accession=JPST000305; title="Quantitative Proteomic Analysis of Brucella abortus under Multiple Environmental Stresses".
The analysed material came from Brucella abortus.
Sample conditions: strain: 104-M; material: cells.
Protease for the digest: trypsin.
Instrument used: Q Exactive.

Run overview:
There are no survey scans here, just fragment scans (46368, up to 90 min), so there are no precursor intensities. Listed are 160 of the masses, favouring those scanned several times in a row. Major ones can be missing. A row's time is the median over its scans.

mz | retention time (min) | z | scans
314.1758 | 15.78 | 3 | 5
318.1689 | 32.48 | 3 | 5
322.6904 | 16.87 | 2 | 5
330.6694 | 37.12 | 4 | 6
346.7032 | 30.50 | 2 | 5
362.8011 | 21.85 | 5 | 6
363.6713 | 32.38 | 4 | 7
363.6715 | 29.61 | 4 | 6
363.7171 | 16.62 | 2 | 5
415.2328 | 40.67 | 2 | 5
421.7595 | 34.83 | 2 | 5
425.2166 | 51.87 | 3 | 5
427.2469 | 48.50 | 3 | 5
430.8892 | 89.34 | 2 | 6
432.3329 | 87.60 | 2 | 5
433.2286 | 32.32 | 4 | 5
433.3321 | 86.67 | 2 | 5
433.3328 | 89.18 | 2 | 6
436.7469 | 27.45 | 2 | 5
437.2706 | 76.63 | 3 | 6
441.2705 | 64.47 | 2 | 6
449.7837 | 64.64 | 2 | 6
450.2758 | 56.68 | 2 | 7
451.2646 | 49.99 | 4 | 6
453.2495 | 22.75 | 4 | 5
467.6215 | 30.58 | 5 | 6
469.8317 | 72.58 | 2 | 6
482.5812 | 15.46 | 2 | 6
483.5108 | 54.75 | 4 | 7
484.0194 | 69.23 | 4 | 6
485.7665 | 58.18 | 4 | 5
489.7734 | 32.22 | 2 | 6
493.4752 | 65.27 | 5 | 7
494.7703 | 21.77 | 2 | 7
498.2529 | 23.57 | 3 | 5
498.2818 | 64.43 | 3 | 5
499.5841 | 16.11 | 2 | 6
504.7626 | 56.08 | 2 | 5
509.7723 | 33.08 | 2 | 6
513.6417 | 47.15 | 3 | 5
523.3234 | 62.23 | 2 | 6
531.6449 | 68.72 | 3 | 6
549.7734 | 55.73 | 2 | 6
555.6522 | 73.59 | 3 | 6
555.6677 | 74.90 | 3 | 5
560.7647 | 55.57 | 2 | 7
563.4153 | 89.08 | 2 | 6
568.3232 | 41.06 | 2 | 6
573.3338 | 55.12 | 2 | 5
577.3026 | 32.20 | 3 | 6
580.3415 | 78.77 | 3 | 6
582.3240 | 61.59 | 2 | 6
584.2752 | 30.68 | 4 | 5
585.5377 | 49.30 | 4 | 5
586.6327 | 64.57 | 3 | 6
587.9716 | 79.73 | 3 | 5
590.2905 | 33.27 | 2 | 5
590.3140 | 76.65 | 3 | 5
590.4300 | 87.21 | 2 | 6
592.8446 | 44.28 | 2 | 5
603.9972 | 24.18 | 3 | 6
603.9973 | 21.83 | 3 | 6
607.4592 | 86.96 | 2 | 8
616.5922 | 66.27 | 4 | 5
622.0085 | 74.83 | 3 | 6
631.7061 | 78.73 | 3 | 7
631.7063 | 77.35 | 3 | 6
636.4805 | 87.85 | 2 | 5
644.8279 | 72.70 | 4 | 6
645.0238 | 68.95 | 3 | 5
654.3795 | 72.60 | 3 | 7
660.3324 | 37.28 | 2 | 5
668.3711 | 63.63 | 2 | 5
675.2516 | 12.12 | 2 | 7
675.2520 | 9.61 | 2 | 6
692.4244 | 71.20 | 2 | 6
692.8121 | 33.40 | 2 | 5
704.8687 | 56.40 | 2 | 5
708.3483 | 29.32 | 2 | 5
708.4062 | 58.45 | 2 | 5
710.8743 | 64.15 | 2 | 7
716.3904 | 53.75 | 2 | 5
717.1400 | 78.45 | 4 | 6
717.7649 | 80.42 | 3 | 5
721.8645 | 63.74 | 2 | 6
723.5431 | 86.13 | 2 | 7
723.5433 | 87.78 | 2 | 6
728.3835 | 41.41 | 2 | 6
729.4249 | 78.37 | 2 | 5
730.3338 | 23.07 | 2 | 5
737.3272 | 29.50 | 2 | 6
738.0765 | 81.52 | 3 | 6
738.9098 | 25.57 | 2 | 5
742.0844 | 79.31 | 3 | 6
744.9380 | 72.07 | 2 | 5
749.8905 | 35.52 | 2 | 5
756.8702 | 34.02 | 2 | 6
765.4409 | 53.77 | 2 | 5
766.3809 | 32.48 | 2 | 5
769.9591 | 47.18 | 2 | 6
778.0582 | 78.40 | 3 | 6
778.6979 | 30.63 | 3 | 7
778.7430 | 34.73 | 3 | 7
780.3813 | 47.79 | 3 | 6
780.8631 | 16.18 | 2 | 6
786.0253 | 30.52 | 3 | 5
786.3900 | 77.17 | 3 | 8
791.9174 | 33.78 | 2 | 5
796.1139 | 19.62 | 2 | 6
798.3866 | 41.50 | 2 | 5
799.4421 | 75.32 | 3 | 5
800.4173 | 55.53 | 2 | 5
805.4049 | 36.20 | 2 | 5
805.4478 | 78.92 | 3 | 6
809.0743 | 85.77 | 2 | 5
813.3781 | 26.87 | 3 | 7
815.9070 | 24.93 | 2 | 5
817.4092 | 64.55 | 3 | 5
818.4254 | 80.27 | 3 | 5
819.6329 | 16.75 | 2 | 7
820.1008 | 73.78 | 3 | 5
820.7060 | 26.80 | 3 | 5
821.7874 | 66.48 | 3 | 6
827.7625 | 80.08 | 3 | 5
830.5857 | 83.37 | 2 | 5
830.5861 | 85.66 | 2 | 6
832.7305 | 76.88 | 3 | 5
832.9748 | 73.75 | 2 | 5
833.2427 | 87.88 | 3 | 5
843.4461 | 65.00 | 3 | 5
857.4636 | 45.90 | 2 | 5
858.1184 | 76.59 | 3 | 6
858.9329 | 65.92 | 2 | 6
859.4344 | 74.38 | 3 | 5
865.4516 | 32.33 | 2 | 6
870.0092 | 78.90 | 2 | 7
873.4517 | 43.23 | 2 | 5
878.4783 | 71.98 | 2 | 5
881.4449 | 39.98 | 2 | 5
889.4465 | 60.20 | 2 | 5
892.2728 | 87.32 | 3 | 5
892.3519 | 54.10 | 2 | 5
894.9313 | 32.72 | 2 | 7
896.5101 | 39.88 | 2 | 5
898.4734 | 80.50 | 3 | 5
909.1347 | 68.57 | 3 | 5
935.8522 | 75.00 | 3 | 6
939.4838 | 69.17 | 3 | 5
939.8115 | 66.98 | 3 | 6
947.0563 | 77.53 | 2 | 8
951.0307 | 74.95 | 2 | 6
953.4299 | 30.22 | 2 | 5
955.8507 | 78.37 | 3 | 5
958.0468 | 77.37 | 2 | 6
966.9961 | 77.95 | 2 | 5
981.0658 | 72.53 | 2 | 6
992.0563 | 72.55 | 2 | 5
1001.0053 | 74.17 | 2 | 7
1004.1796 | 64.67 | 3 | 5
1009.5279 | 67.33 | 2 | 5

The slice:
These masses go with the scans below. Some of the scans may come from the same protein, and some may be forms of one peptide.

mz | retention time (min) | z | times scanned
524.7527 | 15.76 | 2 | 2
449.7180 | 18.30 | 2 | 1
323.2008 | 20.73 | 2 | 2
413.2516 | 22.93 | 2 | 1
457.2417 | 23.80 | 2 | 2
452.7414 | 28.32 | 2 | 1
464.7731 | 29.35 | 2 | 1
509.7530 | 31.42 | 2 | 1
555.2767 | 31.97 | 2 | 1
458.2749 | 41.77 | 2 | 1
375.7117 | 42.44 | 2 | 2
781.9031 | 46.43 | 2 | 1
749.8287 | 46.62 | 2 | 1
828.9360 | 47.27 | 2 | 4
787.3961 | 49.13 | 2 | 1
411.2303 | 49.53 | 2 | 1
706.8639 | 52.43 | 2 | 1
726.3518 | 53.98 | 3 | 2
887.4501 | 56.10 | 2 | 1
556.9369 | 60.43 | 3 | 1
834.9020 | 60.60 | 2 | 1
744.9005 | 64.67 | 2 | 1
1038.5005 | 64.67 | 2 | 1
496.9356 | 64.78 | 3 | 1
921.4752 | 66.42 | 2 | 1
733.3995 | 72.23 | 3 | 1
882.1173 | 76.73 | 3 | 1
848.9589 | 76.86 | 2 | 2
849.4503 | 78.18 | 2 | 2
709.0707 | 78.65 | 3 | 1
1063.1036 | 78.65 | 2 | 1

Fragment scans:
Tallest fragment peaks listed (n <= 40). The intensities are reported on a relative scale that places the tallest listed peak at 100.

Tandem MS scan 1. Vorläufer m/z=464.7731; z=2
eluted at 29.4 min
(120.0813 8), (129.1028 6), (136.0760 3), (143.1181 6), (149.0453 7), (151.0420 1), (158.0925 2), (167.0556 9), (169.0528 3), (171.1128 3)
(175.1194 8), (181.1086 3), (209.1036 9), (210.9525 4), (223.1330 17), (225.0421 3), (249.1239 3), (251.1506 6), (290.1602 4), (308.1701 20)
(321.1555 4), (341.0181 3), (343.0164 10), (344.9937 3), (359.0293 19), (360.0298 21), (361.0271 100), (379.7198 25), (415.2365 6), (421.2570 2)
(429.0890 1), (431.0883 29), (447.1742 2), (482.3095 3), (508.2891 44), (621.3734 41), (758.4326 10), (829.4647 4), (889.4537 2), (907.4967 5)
Best hit: VAHIGLYR
P(correct): 0.99
Protein: Uracil phosphoribosyltransferase (upp, Q576P9)
Peaks accounted for:
175.12 y1 +R
508.29 y4 +GLY
621.37 y5 +I
758.43 y6 +H
379.72 y6²⁺
829.46 y7 +A
415.24 y7²⁺
171.11 b2 +VA
308.17 b3 +H
421.26 b4 +I
158.09 y1-NH3
321.16 y2-NH3
290.16 b3-H2O
143.12 a2
136.08 imm Y

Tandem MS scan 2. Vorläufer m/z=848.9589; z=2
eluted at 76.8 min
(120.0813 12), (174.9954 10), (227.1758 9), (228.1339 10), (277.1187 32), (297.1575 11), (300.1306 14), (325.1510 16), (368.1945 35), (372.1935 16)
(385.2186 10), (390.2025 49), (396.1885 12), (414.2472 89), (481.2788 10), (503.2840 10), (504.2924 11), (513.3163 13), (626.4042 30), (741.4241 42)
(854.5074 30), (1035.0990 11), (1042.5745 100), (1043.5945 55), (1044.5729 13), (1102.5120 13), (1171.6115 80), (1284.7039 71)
Best hit: AGNGLLEGMLDLVPAAR
P(correct): 0.99
Protein: Uracil phosphoribosyltransferase (upp, Q576P9)
Peaks accounted for:
414.25 y4
513.32 y5 +V
626.40 y6 +L
741.42 y7 +D
854.51 y8 +L
1042.57 y10 +GM
1171.61 y11 +E
1284.70 y12 +L
300.13 b4
396.19 b5-NH3
227.18 LL internal

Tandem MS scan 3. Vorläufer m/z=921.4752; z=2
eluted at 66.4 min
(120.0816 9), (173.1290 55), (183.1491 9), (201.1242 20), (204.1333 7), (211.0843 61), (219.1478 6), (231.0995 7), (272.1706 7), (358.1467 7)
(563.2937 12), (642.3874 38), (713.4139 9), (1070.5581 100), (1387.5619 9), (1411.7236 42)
Best hit: SIETPLMPMEAPVLEGK
P(correct): 0.90
Protein: Uracil phosphoribosyltransferase (upp, Q576P9)
Peaks accounted for:
204.13 y2 +GK
642.39 y6
713.41 y7 +A
1070.56 y10 +PME
1411.72 y13 +PLM
201.12 b2 +SI
173.13 a2
231.10 ET internal

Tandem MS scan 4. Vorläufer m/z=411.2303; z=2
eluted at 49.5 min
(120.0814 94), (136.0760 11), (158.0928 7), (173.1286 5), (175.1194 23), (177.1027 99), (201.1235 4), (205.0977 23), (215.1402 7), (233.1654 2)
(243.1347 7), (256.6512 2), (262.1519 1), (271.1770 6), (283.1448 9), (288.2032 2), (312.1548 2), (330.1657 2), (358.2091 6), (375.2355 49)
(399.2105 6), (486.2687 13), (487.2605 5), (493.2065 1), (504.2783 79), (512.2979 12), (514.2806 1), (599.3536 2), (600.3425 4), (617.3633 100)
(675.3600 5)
Best hit: GFLESLR
P(correct): 0.99
Protein: Hemerythrin-like domain-containing protein (BruAb2_0935, F8WJR6)
Peaks accounted for:
175.12 y1 +R
288.20 y2 +L
375.24 y3 +S
504.28 y4 +E
617.36 y5 +L
205.10 b2 +GF
158.09 y1-NH3
271.18 y2-NH3
358.21 y3-NH3
486.27 y4-H2O
599.35 y5-H2O
600.34 y5-NH3
177.10 a2
173.13 SL-CO internal
201.12 SL internal
215.14 LE-CO internal
243.13 LE internal
312.15 LES-H2O internal
330.17 LES internal
120.08 imm F

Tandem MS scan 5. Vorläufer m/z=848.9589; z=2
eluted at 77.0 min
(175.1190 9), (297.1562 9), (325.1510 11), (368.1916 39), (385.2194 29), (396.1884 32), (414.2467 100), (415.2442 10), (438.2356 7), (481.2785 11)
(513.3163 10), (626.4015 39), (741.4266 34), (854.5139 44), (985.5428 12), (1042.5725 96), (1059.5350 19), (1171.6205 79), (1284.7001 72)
The same precursor as scan 2 and at about the same time. Recurring here: scan 2's y4, y5, y6, y7, y8, y10, y11 and y12.
Best hit: AGNGLLEGMLDLVPAAR
P(correct): 0.99
Protein: Uracil phosphoribosyltransferase (upp, Q576P9)
Peaks accounted for:
175.12 y1 +R
414.25 y4 +PAA
513.32 y5 +V
626.40 y6 +L
741.43 y7 +D
854.51 y8 +L
985.54 y9 +M
1042.57 y10 +G
1171.62 y11 +E
1284.70 y12 +L
396.19 b5-NH3

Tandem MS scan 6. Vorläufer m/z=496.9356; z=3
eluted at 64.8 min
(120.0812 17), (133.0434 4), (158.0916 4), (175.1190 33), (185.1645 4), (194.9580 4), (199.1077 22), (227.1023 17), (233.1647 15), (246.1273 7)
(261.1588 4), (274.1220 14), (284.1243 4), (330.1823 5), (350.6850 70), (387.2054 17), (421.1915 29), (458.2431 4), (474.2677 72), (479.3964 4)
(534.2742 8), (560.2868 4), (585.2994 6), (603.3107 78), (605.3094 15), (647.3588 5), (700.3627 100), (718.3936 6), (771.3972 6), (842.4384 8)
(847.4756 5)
Best hit: FLC[+57.0215]LLAAPEGIER
P(correct): 0.99
Protein: Uracil phosphoribosyltransferase (upp, Q576P9)
Peaks accounted for:
175.12 y1 +R
474.27 y4 +GIE
603.31 y5 +E
700.36 y6 +P
350.69 y6²⁺
771.40 y7 +A
842.44 y8 +A
261.16 b2 +FL
421.19 b3 +C[+57.0215]
534.27 b4 +L
647.36 b5 +L
718.39 b6 +A
158.09 y1-NH3
585.30 y5-H2O
233.16 a2
199.11 PE-CO internal
227.10 PE internal
246.13 LC[+57.0215]-CO internal
274.12 LC[+57.0215] internal
284.12 PEG internal
387.21 LC[+57.0215]L internal
458.24 C[+57.0215]LLA internal
120.08 imm F
133.04 imm C(cam)

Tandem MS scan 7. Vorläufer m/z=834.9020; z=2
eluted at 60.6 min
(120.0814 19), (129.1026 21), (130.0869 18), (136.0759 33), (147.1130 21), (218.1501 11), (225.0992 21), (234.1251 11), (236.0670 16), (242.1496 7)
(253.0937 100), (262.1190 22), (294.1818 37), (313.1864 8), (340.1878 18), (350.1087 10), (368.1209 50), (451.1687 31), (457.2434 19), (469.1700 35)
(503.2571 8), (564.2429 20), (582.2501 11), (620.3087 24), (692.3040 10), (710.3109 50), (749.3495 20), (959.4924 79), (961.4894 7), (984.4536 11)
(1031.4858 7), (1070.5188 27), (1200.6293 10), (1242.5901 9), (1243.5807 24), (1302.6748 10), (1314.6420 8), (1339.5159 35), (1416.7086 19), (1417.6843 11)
Best hit: DHDTLQPIEYYFK
P(correct): 0.99
Protein: Uracil phosphoribosyltransferase (upp, Q576P9)
Peaks accounted for:
147.11 y1 +K
294.18 y2 +F
457.24 y3 +Y
620.31 y4 +Y
749.35 y5 +E
959.49 y7 +PI
1200.63 y9 +LQ
1416.71 y11 +DT
253.09 b2 +DH
368.12 b3 +D
469.17 b4 +T
582.25 b5 +L
710.31 b6 +Q
129.10 y1-H2O
130.09 y1-NH3
1070.52 y8-NH3
350.11 b3-H2O
564.24 b5-H2O
692.30 b6-H2O
1031.49 b9-H2O
225.10 a2
242.15 LQ internal
340.19 PIE internal
120.08 imm F
136.08 imm Y

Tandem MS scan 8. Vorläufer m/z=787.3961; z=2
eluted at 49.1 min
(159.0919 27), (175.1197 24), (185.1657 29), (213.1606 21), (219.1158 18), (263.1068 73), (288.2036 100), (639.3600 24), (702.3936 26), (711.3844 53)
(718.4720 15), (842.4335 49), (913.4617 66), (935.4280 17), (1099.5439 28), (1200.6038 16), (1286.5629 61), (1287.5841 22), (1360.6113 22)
Best hit: VIC[+57.0215]TWAMGITQHR selected as M+1
P(correct): 0.99
Protein: Oxidoreductase, molybdopterin-binding, hypothetical (BruAb2_0314, Q579D7)
Peaks accounted for:
175.12 y1 +R
711.38 y6
842.43 y7 +M
913.46 y8 +A
1099.54 y9 +W
1200.60 y10 +T
1360.61 y11 +C[+57.0215]
213.16 b2 +VI
185.17 a2
159.09 imm W

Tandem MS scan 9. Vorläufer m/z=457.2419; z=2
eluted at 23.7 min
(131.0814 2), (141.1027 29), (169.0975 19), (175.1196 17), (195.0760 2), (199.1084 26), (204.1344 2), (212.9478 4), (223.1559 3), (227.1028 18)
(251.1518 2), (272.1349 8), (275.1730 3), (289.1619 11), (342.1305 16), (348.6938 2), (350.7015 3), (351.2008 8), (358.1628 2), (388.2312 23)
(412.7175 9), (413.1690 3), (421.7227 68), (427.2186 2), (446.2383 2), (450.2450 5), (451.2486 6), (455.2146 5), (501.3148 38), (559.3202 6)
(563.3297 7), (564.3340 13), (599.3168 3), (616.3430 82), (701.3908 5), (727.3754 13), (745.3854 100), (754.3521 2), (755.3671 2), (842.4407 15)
Best hit: APEDIVNR
P(correct): 0.99
Protein: Uracil phosphoribosyltransferase (upp, Q576P9)
Peaks accounted for:
175.12 y1 +R
289.16 y2 +N
388.23 y3 +V
501.31 y4 +I
616.34 y5 +D
745.39 y6 +E
842.44 y7 +P
421.72 y7²⁺
169.10 b2 +AP
413.17 b4 +ED
272.13 y2-NH3
599.32 y5-NH3
727.38 y6-H2O
412.72 y7-H2O²⁺
141.10 a2
199.11 PE-CO internal
227.10 PE internal
342.13 PED internal
358.16 EDI internal
455.21 PEDI internal

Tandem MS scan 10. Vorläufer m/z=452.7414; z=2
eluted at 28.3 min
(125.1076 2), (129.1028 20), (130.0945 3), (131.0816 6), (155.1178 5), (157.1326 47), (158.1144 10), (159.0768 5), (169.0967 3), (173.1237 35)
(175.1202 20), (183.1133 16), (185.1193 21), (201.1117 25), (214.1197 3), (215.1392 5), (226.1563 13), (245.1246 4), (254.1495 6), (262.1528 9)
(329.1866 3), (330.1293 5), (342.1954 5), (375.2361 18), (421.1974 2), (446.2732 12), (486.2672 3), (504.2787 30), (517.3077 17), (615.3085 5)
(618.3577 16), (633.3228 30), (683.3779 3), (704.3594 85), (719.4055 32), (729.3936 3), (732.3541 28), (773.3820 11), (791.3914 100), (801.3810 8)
Best hit: LSAEELSR
P(correct): 0.99
Protein: Hemerythrin-like domain-containing protein (BruAb2_0935, F8WJR6)
Peaks accounted for:
175.12 y1 +R
262.15 y2 +S
375.24 y3 +L
504.28 y4 +E
633.32 y5 +E
704.36 y6 +A
791.39 y7 +S
245.12 y2-NH3
486.27 y4-H2O
615.31 y5-H2O
773.38 y7-H2O
183.11 b2-H2O
254.15 b3-H2O
131.08 SA-CO internal
159.08 SA internal
330.13 AEE internal
Another precursor seems to contribute: ALTTASIAR, 2+, precursor 452.27. Ions: y4 446.27, y5 517.31, y6 618.36, y7 719.41

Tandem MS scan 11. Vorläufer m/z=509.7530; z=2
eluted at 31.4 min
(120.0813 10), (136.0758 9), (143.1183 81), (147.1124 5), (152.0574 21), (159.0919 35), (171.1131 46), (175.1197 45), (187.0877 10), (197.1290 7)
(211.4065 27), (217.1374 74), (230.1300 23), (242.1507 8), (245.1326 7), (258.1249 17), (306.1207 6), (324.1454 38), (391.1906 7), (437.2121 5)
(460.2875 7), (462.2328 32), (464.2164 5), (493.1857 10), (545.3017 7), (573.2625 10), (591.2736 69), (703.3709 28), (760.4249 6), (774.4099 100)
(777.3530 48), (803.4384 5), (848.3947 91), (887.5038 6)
Best hit: AVAWEATDR
P(correct): 0.99
Protein: Oxidoreductase, molybdopterin-binding, hypothetical (BruAb2_0314, Q579D7)
Peaks accounted for:
175.12 y1 +R
391.19 y3 +TD
462.23 y4 +A
591.27 y5 +E
777.35 y6 +W
848.39 y7 +A
171.11 b2 +AV
242.15 b3 +A
573.26 y5-H2O
143.12 a2
230.13 AW-CO internal
258.12 AW internal
159.09 imm W

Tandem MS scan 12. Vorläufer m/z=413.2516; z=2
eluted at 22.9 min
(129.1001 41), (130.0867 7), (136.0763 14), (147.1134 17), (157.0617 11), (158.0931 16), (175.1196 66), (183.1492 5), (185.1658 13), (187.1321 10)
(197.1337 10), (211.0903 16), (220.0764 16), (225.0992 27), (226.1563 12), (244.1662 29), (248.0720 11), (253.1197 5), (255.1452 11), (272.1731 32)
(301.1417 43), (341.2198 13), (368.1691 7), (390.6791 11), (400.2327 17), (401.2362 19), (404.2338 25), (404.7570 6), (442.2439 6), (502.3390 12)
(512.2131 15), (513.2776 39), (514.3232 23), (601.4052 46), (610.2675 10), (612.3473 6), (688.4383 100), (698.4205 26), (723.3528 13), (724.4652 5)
Best hit: HSVITIR
P(correct): 0.95
Protein: Oxidoreductase, molybdopterin-binding, hypothetical (BruAb2_0314, Q579D7)
Peaks accounted for:
175.12 y1 +R
502.34 y4 +ITI
601.41 y5 +V
688.44 y6 +S
225.10 b2 +HS
158.09 y1-NH3

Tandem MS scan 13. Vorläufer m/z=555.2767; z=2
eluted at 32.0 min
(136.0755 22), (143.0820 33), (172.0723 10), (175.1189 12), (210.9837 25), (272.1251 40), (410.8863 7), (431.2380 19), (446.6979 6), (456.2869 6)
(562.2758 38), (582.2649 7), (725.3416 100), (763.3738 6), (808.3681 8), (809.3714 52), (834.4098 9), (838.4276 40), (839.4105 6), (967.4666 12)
Best hit: AAEIYMQAGR
P(correct): 0.99
Protein: Oxidoreductase, molybdopterin-binding, hypothetical (BruAb2_0314, Q579D7)
Peaks accounted for:
175.12 y1 +R
431.24 y4 +QAG
562.28 y5 +M
725.34 y6 +Y
838.43 y7 +I
967.47 y8 +E
143.08 b2 +AA
272.13 b3 +E
136.08 imm Y

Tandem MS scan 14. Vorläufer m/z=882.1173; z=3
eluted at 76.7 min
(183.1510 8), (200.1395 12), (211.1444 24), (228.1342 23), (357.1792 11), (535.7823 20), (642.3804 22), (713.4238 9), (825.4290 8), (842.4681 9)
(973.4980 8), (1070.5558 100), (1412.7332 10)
Relative to scan 3, this peptide measures about 802.39 Da heavier. Shared peaks include that scan's y6, y7 and y10.
Best hit: NLELTTMSIETPLMPMEAPVLEGK
P(correct): 0.90
Protein: Uracil phosphoribosyltransferase (upp, Q576P9)
Peaks accounted for:
642.38 y6
713.42 y7 +A
842.47 y8 +E
973.50 y9 +M
1070.56 y10 +P
535.78 y10²⁺
228.13 b2 +NL
357.18 b3 +E
825.43 y8-NH3
200.14 a2
183.15 PL-CO internal
211.14 PL internal

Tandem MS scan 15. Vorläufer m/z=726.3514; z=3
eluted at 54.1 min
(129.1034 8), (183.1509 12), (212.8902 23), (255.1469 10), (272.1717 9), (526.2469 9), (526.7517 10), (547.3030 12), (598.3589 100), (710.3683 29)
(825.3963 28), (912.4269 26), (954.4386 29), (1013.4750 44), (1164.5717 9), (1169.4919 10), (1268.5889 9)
Best hit: LEMLHGGSEPITSDYFQPR
P(correct): 0.90
Protein: Oxidoreductase, molybdopterin-binding, hypothetical (BruAb2_0314, Q579D7)
Peaks accounted for:
272.17 y2 +PR
547.30 y4 +FQ
710.37 y5 +Y
912.43 y7 +SD
1013.48 y8 +T
825.40 b8
954.44 b9 +E
526.25 b10²⁺ +P
1164.57 b11 +I
255.15 y2-NH3
526.75 b10²⁺+i

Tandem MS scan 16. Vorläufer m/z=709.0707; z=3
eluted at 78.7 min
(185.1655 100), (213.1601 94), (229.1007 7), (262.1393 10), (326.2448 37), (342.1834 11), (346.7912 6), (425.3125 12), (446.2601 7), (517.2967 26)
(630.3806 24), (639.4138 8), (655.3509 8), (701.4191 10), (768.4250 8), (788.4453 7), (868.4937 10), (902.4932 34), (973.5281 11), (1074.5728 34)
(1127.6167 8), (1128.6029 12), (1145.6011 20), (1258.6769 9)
Best hit: LVIVVDPMLATANSAIAAIDK
P(correct): 0.99
Protein: Uracil phosphoribosyltransferase (upp, Q576P9)
Peaks accounted for:
262.14 y2 +DK
446.26 y4 +AI
517.30 y5 +A
630.38 y6 +I
701.42 y7 +A
788.45 y8 +S
902.49 y9 +N
973.53 y10 +A
1074.57 y11 +T
1145.60 y12 +A
213.16 b2 +LV
326.24 b3 +I
425.31 b4 +V
639.41 b6 +VD
1127.62 y12-H2O
1128.60 y12-NH3
185.17 a2
229.10 PM internal
342.18 PML internal

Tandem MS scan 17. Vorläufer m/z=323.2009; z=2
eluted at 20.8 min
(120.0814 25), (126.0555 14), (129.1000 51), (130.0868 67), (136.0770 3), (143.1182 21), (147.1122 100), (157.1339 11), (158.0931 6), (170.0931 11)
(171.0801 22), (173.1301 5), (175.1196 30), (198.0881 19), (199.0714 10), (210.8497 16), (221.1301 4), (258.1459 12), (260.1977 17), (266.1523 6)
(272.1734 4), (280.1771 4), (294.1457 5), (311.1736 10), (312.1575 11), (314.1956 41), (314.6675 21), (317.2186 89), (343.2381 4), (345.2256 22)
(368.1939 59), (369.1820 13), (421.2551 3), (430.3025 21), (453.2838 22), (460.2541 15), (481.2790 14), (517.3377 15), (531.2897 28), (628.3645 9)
Best hit: no reliable match

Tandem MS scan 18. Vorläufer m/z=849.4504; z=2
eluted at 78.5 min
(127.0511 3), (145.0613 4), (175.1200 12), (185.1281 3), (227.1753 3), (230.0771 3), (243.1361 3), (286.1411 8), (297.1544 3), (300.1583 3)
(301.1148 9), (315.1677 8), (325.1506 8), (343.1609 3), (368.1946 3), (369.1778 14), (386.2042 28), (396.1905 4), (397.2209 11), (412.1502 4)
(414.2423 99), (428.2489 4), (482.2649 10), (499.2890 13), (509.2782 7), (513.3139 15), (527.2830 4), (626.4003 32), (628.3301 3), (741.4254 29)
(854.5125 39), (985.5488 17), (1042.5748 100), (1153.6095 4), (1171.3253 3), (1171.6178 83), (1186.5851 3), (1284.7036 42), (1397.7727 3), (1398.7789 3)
Relative to scan 2, the neutral mass is about 0.98 Da heavier. The peaks in common include scan 2's y4, y5, y6, y7, y8, y10, y11 and y12. Shifted by that mass: that scan's b4 to 301.11.
Best hit: AGN[+0.9840]GLLEGMLDLVPAAR
P(correct): 0.95
Protein: Uracil phosphoribosyltransferase (upp, Q576P9)
Peaks accounted for:
175.12 y1 +R
414.24 y4 +PAA
513.31 y5 +V
626.40 y6 +L
741.43 y7 +D
854.51 y8 +L
985.55 y9 +M
1042.57 y10 +G
1171.62 y11 +E
1284.70 y12 +L
1397.77 y13 +L
301.11 b4
527.28 b6 +LL
397.22 y4-NH3
1153.61 y11-H2O
396.19 b5-H2O
509.28 b6-H2O
499.29 a6
227.18 LL internal
230.08 GN[+0.9840]G internal
243.14 LE internal
286.14 N[+0.9840]GL internal
300.16 LEG internal
343.16 GN[+0.9840]GL internal
1398.78 y13+i

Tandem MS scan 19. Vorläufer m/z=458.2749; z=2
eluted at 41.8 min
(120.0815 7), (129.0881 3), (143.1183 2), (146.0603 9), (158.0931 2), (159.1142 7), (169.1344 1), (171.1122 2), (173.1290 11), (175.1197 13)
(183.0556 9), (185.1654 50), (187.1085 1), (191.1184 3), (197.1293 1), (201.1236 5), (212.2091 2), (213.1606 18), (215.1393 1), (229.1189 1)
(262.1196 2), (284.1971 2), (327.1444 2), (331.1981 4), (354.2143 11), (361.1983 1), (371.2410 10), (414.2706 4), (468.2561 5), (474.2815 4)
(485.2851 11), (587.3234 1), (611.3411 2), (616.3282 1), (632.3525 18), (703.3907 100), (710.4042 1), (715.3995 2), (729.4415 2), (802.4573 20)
Best hit: IVAFNPVR
P(correct): 0.99
Protein: Oxidoreductase, molybdopterin-binding, hypothetical (BruAb2_0314, Q579D7)
Peaks accounted for:
175.12 y1 +R
371.24 y3 +PV
485.29 y4 +N
632.35 y5 +F
703.39 y6 +A
802.46 y7 +V
213.16 b2 +IV
284.20 b3 +A
158.09 y1-NH3
354.21 y3-NH3
468.26 y4-NH3
185.17 a2
143.12 VA-CO internal
169.13 PV-CO internal
171.11 VA internal
197.13 PV internal
262.12 FN internal
120.08 imm F

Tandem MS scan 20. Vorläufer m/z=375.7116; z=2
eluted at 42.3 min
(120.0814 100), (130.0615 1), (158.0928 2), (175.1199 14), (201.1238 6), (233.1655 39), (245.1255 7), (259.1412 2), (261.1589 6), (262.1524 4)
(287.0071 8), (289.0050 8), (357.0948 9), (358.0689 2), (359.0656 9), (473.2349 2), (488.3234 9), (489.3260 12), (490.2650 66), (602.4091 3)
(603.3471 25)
Best hit: no confident match

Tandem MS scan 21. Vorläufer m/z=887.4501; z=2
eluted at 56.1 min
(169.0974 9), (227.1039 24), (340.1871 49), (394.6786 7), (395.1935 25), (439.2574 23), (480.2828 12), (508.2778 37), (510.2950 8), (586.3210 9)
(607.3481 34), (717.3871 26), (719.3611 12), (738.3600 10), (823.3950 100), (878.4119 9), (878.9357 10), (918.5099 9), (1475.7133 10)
Best hit: unknown

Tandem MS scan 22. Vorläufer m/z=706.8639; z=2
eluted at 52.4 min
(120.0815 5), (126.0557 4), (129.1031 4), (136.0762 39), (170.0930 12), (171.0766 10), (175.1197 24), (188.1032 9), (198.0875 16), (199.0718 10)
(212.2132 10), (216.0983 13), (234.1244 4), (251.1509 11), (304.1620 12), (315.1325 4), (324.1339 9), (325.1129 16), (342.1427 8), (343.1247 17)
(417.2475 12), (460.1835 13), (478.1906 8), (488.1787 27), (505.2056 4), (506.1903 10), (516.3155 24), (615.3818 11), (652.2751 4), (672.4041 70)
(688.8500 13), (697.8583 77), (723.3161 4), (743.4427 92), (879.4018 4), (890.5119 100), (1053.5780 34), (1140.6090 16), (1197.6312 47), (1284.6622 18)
Best hit: QSGSYFAGVVIER
P(correct): 0.99
Protein: Hemerythrin-like domain-containing protein (BruAb2_0935, F8WJR6)
Peaks accounted for:
175.12 y1 +R
304.16 y2 +E
417.25 y3 +I
516.32 y4 +V
615.38 y5 +V
672.40 y6 +G
743.44 y7 +A
890.51 y8 +F
1053.58 y9 +Y
1140.61 y10 +S
1197.63 y11 +G
1284.66 y12 +S
216.10 b2 +QS
198.09 b2-H2O
199.07 b2-NH3
342.14 b4-H2O
343.12 b4-NH3
505.21 b5-H2O
506.19 b5-NH3
652.28 b6-H2O
723.32 b7-H2O
879.40 b9-H2O
188.10 a2
697.86 precursor-H2O²⁺
120.08 imm F
136.08 imm Y

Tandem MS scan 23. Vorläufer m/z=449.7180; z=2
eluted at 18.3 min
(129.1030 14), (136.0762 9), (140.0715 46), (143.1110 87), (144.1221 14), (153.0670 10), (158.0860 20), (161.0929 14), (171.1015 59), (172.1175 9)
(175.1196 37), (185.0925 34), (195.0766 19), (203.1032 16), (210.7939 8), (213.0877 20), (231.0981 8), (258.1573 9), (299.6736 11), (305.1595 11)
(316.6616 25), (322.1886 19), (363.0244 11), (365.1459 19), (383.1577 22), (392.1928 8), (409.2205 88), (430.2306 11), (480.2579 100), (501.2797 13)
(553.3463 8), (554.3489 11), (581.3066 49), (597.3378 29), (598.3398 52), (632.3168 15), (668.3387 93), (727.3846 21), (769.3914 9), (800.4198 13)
Best hit: ETSTASFR
P(correct): 0.99
Protein: Uracil phosphoribosyltransferase (upp, Q576P9)
Peaks accounted for:
175.12 y1 +R
322.19 y2 +F
409.22 y3 +S
480.26 y4 +A
581.31 y5 +T
668.34 y6 +S
769.39 y7 +T
231.10 b2 +ET
305.16 y2-NH3
392.19 y3-NH3
213.09 b2-H2O
203.10 a2

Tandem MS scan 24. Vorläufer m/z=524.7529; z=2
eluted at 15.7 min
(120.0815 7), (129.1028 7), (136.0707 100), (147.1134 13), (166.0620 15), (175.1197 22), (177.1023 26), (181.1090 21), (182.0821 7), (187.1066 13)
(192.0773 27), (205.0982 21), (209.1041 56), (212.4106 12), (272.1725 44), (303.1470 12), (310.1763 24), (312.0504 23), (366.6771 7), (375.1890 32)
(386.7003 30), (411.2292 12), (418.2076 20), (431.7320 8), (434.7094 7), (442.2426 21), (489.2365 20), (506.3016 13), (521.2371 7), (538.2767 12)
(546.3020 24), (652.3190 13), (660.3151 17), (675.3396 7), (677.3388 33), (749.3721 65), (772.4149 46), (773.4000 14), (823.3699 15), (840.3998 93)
Best hit: none found

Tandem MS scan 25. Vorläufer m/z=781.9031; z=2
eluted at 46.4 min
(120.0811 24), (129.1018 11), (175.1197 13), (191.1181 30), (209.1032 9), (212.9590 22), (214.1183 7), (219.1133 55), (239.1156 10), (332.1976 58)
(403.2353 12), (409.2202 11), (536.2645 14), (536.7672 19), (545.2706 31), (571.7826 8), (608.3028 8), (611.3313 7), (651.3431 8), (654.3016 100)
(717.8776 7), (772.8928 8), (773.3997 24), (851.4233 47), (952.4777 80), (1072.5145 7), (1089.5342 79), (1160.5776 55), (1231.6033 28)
Best hit: AFLAAHTAELEAYR
P(correct): 0.99
Protein: Oxidoreductase, molybdopterin-binding, hypothetical (BruAb2_0314, Q579D7)
Peaks accounted for:
175.12 y1 +R
409.22 y3 +AY
651.34 y5 +LE
851.42 y7 +AE
952.48 y8 +T
1089.53 y9 +H
545.27 y9²⁺
1160.58 y10 +A
1231.60 y11 +A
219.11 b2 +AF
332.20 b3 +L
403.24 b4 +A
611.33 b6 +AH
1072.51 y9-NH3
536.26 y9-H2O²⁺
571.78 y10-H2O²⁺
191.12 a2
772.89 precursor-H2O²⁺
209.10 AH internal
239.12 HT internal
120.08 imm F

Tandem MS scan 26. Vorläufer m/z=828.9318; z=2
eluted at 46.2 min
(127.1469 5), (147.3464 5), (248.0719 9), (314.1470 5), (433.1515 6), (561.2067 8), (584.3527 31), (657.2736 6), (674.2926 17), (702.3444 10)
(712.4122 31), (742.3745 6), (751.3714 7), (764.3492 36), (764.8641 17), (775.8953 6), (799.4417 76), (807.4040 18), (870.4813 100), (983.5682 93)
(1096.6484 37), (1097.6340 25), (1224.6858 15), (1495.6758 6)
Best hit: SC[+57.0215]GQQLLASGAPLAGAR
P(correct): 0.99
Protein: Oxidoreductase, molybdopterin-binding, hypothetical (BruAb2_0314, Q579D7)
Peaks accounted for:
584.35 y6
712.41 y8 +GA
799.44 y9 +S
870.48 y10 +A
983.57 y11 +L
1096.65 y12 +L
248.07 b2 +SC[+57.0215]
433.15 b4 +GQ
561.21 b5 +Q
674.29 b6 +L
657.27 b6-NH3
314.15 GQQ internal

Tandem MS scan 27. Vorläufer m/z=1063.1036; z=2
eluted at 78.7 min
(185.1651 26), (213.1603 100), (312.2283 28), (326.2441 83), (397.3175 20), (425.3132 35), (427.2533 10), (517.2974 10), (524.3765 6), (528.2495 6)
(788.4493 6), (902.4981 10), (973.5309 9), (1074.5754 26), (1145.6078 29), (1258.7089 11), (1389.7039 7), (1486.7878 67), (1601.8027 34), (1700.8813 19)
Same neutral mass as scan 16, in a different charge state and at about the same time. Recurring here: that scan's b3, b4, y5, y8, y9, y10, y11 and y12.
Best hit: LVIVVDPMLATANSAIAAIDK
P(correct): 0.99
Protein: Uracil phosphoribosyltransferase (upp, Q576P9)
Peaks accounted for:
517.30 y5
788.45 y8 +SAI
902.50 y9 +N
973.53 y10 +A
1074.58 y11 +T
1145.61 y12 +A
1258.71 y13 +L
1486.79 y15 +PM
1601.80 y16 +D
1700.88 y17 +V
213.16 b2 +LV
326.24 b3 +I
425.31 b4 +V
524.38 b5 +V
185.17 a2
397.32 a4
312.23 VIV internal
427.25 IVVD internal

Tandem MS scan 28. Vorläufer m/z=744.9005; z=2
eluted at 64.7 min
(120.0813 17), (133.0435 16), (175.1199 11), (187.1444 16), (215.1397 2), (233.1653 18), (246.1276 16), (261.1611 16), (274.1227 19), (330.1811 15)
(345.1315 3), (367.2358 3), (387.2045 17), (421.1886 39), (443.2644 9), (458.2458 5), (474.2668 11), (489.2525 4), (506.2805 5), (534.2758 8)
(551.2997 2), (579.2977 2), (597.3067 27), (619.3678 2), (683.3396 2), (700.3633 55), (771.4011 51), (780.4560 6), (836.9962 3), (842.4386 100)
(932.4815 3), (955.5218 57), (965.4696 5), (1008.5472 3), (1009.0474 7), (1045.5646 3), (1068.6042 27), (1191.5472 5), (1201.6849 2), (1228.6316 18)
The same neutral mass as scan 6, at another charge and at about the same time. Recurring here: that scan's b2, b3, b4, y1, y4, y6, y7 and y8.
Best hit: FLC[+57.0215]LLAAPEGIER
P(correct): 0.99
Protein: Uracil phosphoribosyltransferase (upp, Q576P9)
Peaks accounted for:
175.12 y1 +R
474.27 y4 +GIE
700.36 y6 +PE
771.40 y7 +A
842.44 y8 +A
955.52 y9 +L
1068.60 y10 +L
1228.63 y11 +C[+57.0215]
261.16 b2 +FL
421.19 b3 +C[+57.0215]
534.28 b4 +L
683.34 y6-NH3
233.17 a2
506.28 a4
246.13 LC[+57.0215]-CO internal
274.12 LC[+57.0215] internal
387.20 LC[+57.0215]L internal
458.25 C[+57.0215]LLA internal
120.08 imm F
133.04 imm C(cam)

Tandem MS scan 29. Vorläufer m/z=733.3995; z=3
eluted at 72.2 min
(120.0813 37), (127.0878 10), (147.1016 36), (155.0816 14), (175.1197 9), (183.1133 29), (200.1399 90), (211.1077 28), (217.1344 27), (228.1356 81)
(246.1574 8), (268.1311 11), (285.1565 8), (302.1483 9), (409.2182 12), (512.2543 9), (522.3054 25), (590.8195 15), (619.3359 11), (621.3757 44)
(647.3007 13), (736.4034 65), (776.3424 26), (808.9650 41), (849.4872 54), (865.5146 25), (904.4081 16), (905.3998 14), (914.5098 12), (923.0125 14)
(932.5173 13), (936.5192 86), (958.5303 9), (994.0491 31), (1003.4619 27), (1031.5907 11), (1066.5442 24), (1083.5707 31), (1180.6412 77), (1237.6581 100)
Best hit: unknown

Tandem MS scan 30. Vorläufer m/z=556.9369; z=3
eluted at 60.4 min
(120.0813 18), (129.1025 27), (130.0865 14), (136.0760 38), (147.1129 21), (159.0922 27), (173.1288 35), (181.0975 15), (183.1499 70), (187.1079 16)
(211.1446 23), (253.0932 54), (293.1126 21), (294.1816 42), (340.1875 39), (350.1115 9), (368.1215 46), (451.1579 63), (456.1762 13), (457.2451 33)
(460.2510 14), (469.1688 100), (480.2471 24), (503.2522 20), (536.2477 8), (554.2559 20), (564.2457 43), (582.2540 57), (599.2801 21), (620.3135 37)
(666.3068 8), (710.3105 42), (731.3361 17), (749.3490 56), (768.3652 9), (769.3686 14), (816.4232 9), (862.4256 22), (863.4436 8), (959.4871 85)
Same neutral mass as scan 7, in a different charge state and at about the same time. Recurring here: scan 7's b5, b6, y1, y2, y3, y4, y5 and y7.
Best hit: DHDTLQPIEYYFK
P(correct): 0.99
Protein: Uracil phosphoribosyltransferase (upp, Q576P9)
Peaks accounted for:
147.11 y1 +K
294.18 y2 +F
457.25 y3 +Y
620.31 y4 +Y
749.35 y5 +E
959.49 y7 +PI
480.25 y7²⁺
253.09 b2 +DH
368.12 b3 +D
469.17 b4 +T
582.25 b5 +L
710.31 b6 +Q
129.10 y1-H2O
130.09 y1-NH3
731.34 y5-H2O
350.11 b3-H2O
451.16 b4-H2O
564.25 b5-H2O
554.26 a5
183.15 PI-CO internal
211.14 PI internal
293.11 EY internal
340.19 PIE internal
456.18 EYY internal
503.25 PIEY internal
120.08 imm F
136.08 imm Y

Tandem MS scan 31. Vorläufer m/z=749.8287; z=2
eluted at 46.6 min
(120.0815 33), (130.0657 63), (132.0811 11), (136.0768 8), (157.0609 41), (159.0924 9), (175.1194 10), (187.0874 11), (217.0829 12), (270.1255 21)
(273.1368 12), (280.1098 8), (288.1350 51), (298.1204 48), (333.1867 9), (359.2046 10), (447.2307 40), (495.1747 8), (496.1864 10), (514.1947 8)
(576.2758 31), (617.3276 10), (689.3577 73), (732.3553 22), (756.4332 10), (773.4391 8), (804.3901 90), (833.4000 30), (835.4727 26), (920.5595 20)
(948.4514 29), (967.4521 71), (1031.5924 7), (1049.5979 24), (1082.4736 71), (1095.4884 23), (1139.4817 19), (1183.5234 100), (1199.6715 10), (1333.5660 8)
Best hit: EWTDYDLENTGR
P(correct): 0.99
Protein: Oxidoreductase, molybdopterin-binding, hypothetical (BruAb2_0314, Q579D7)
Peaks accounted for:
175.12 y1 +R
333.19 y3 +TG
447.23 y4 +N
576.28 y5 +E
689.36 y6 +L
804.39 y7 +D
967.45 y8 +Y
1082.47 y9 +D
1183.52 y10 +T
298.12 b2-H2O
514.19 b4-H2O
288.14 a2
217.08 TD internal
495.17 TDYD internal
136.08 imm Y
159.09 imm W

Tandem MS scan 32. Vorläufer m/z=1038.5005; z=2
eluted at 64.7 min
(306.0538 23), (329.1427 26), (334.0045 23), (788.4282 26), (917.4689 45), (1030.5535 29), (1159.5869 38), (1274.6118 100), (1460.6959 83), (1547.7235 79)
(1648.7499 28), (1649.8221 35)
Best hit: AAVDATSWDEIEDQSGLLR
P(correct): 0.90
Protein: Oxidoreductase, molybdopterin-binding, hypothetical (BruAb2_0314, Q579D7)
Peaks accounted for:
788.43 y7
917.47 y8 +E
1030.55 y9 +I
1159.59 y10 +E
1274.61 y11 +D
1460.70 y12 +W
1547.72 y13 +S
1648.75 y14 +T

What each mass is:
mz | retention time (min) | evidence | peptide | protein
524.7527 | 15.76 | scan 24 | unknown | -
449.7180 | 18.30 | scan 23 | ETSTASFR | upp
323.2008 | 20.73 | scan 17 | unknown | -
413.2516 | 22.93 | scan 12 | HSVITIR | Oxidoreductase, molybdopterin-binding, hypothetical (Q579D7)
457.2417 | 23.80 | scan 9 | APEDIVNR | upp
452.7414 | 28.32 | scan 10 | LSAEELSR | Hemerythrin-like domain-containing protein (F8WJR6)
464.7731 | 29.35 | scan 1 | VAHIGLYR | upp
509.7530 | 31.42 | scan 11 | AVAWEATDR | Oxidoreductase, molybdopterin-binding, hypothetical (Q579D7)
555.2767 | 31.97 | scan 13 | AAEIYMQAGR | Oxidoreductase, molybdopterin-binding, hypothetical (Q579D7)
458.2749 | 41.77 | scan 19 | IVAFNPVR | Oxidoreductase, molybdopterin-binding, hypothetical (Q579D7)
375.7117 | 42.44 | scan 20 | unknown | -
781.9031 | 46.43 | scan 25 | AFLAAHTAELEAYR | Oxidoreductase, molybdopterin-binding, hypothetical (Q579D7)
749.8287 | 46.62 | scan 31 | EWTDYDLENTGR | Oxidoreductase, molybdopterin-binding, hypothetical (Q579D7)
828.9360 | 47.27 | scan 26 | SC[+57.0215]GQQLLASGAPLAGAR | Oxidoreductase, molybdopterin-binding, hypothetical (Q579D7)
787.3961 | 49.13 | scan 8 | VIC[+57.0215]TWAMGITQHR selected as M+1 | Oxidoreductase, molybdopterin-binding, hypothetical (Q579D7)
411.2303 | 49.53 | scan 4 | GFLESLR | Hemerythrin-like domain-containing protein (F8WJR6)
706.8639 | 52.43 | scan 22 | QSGSYFAGVVIER | Hemerythrin-like domain-containing protein (F8WJR6)
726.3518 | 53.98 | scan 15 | LEMLHGGSEPITSDYFQPR | Oxidoreductase, molybdopterin-binding, hypothetical (Q579D7)
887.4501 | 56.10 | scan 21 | unknown | -
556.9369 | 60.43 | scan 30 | DHDTLQPIEYYFK | upp
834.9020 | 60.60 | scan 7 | DHDTLQPIEYYFK | upp
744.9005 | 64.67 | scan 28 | FLC[+57.0215]LLAAPEGIER | upp
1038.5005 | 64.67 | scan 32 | AAVDATSWDEIEDQSGLLR | Oxidoreductase, molybdopterin-binding, hypothetical (Q579D7)
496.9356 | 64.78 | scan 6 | FLC[+57.0215]LLAAPEGIER | upp
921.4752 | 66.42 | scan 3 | SIETPLMPMEAPVLEGK | upp
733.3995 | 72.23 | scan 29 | unknown | -
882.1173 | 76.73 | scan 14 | NLELTTMSIETPLMPMEAPVLEGK | upp
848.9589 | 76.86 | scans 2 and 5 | AGNGLLEGMLDLVPAAR | upp
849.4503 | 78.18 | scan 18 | AGN[+0.9840]GLLEGMLDLVPAAR | upp
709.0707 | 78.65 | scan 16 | LVIVVDPMLATANSAIAAIDK | upp
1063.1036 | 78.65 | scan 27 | LVIVVDPMLATANSAIAAIDK | upp

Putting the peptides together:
- Scans 1, 2, 3, 5, 6, 7, 9, 14, 16, 18, 23, 27, 28 and 30: 9 peptides of Uracil phosphoribosyltransferase (upp, Q576P9). These scans cover residues 22-29, 46-69, 79-145 and 156-168 of its 208 residues.
- Scans 4, 10 and 22: 3 peptides of Hemerythrin-like domain-containing protein (BruAb2_0935, F8WJR6). These scans cover residues 74-86, 96-103 and 126-132 of its 157 residues.
- Scans 8, 11, 12, 13, 15, 19, 25, 26, 31 and 32: 10 peptides of Oxidoreductase, molybdopterin-binding, hypothetical (BruAb2_0314, Q579D7). These scans cover residues 25-41, 77-85, 102-113, 245-252, 266-284, 318-350 and 356-385 of its 770 residues.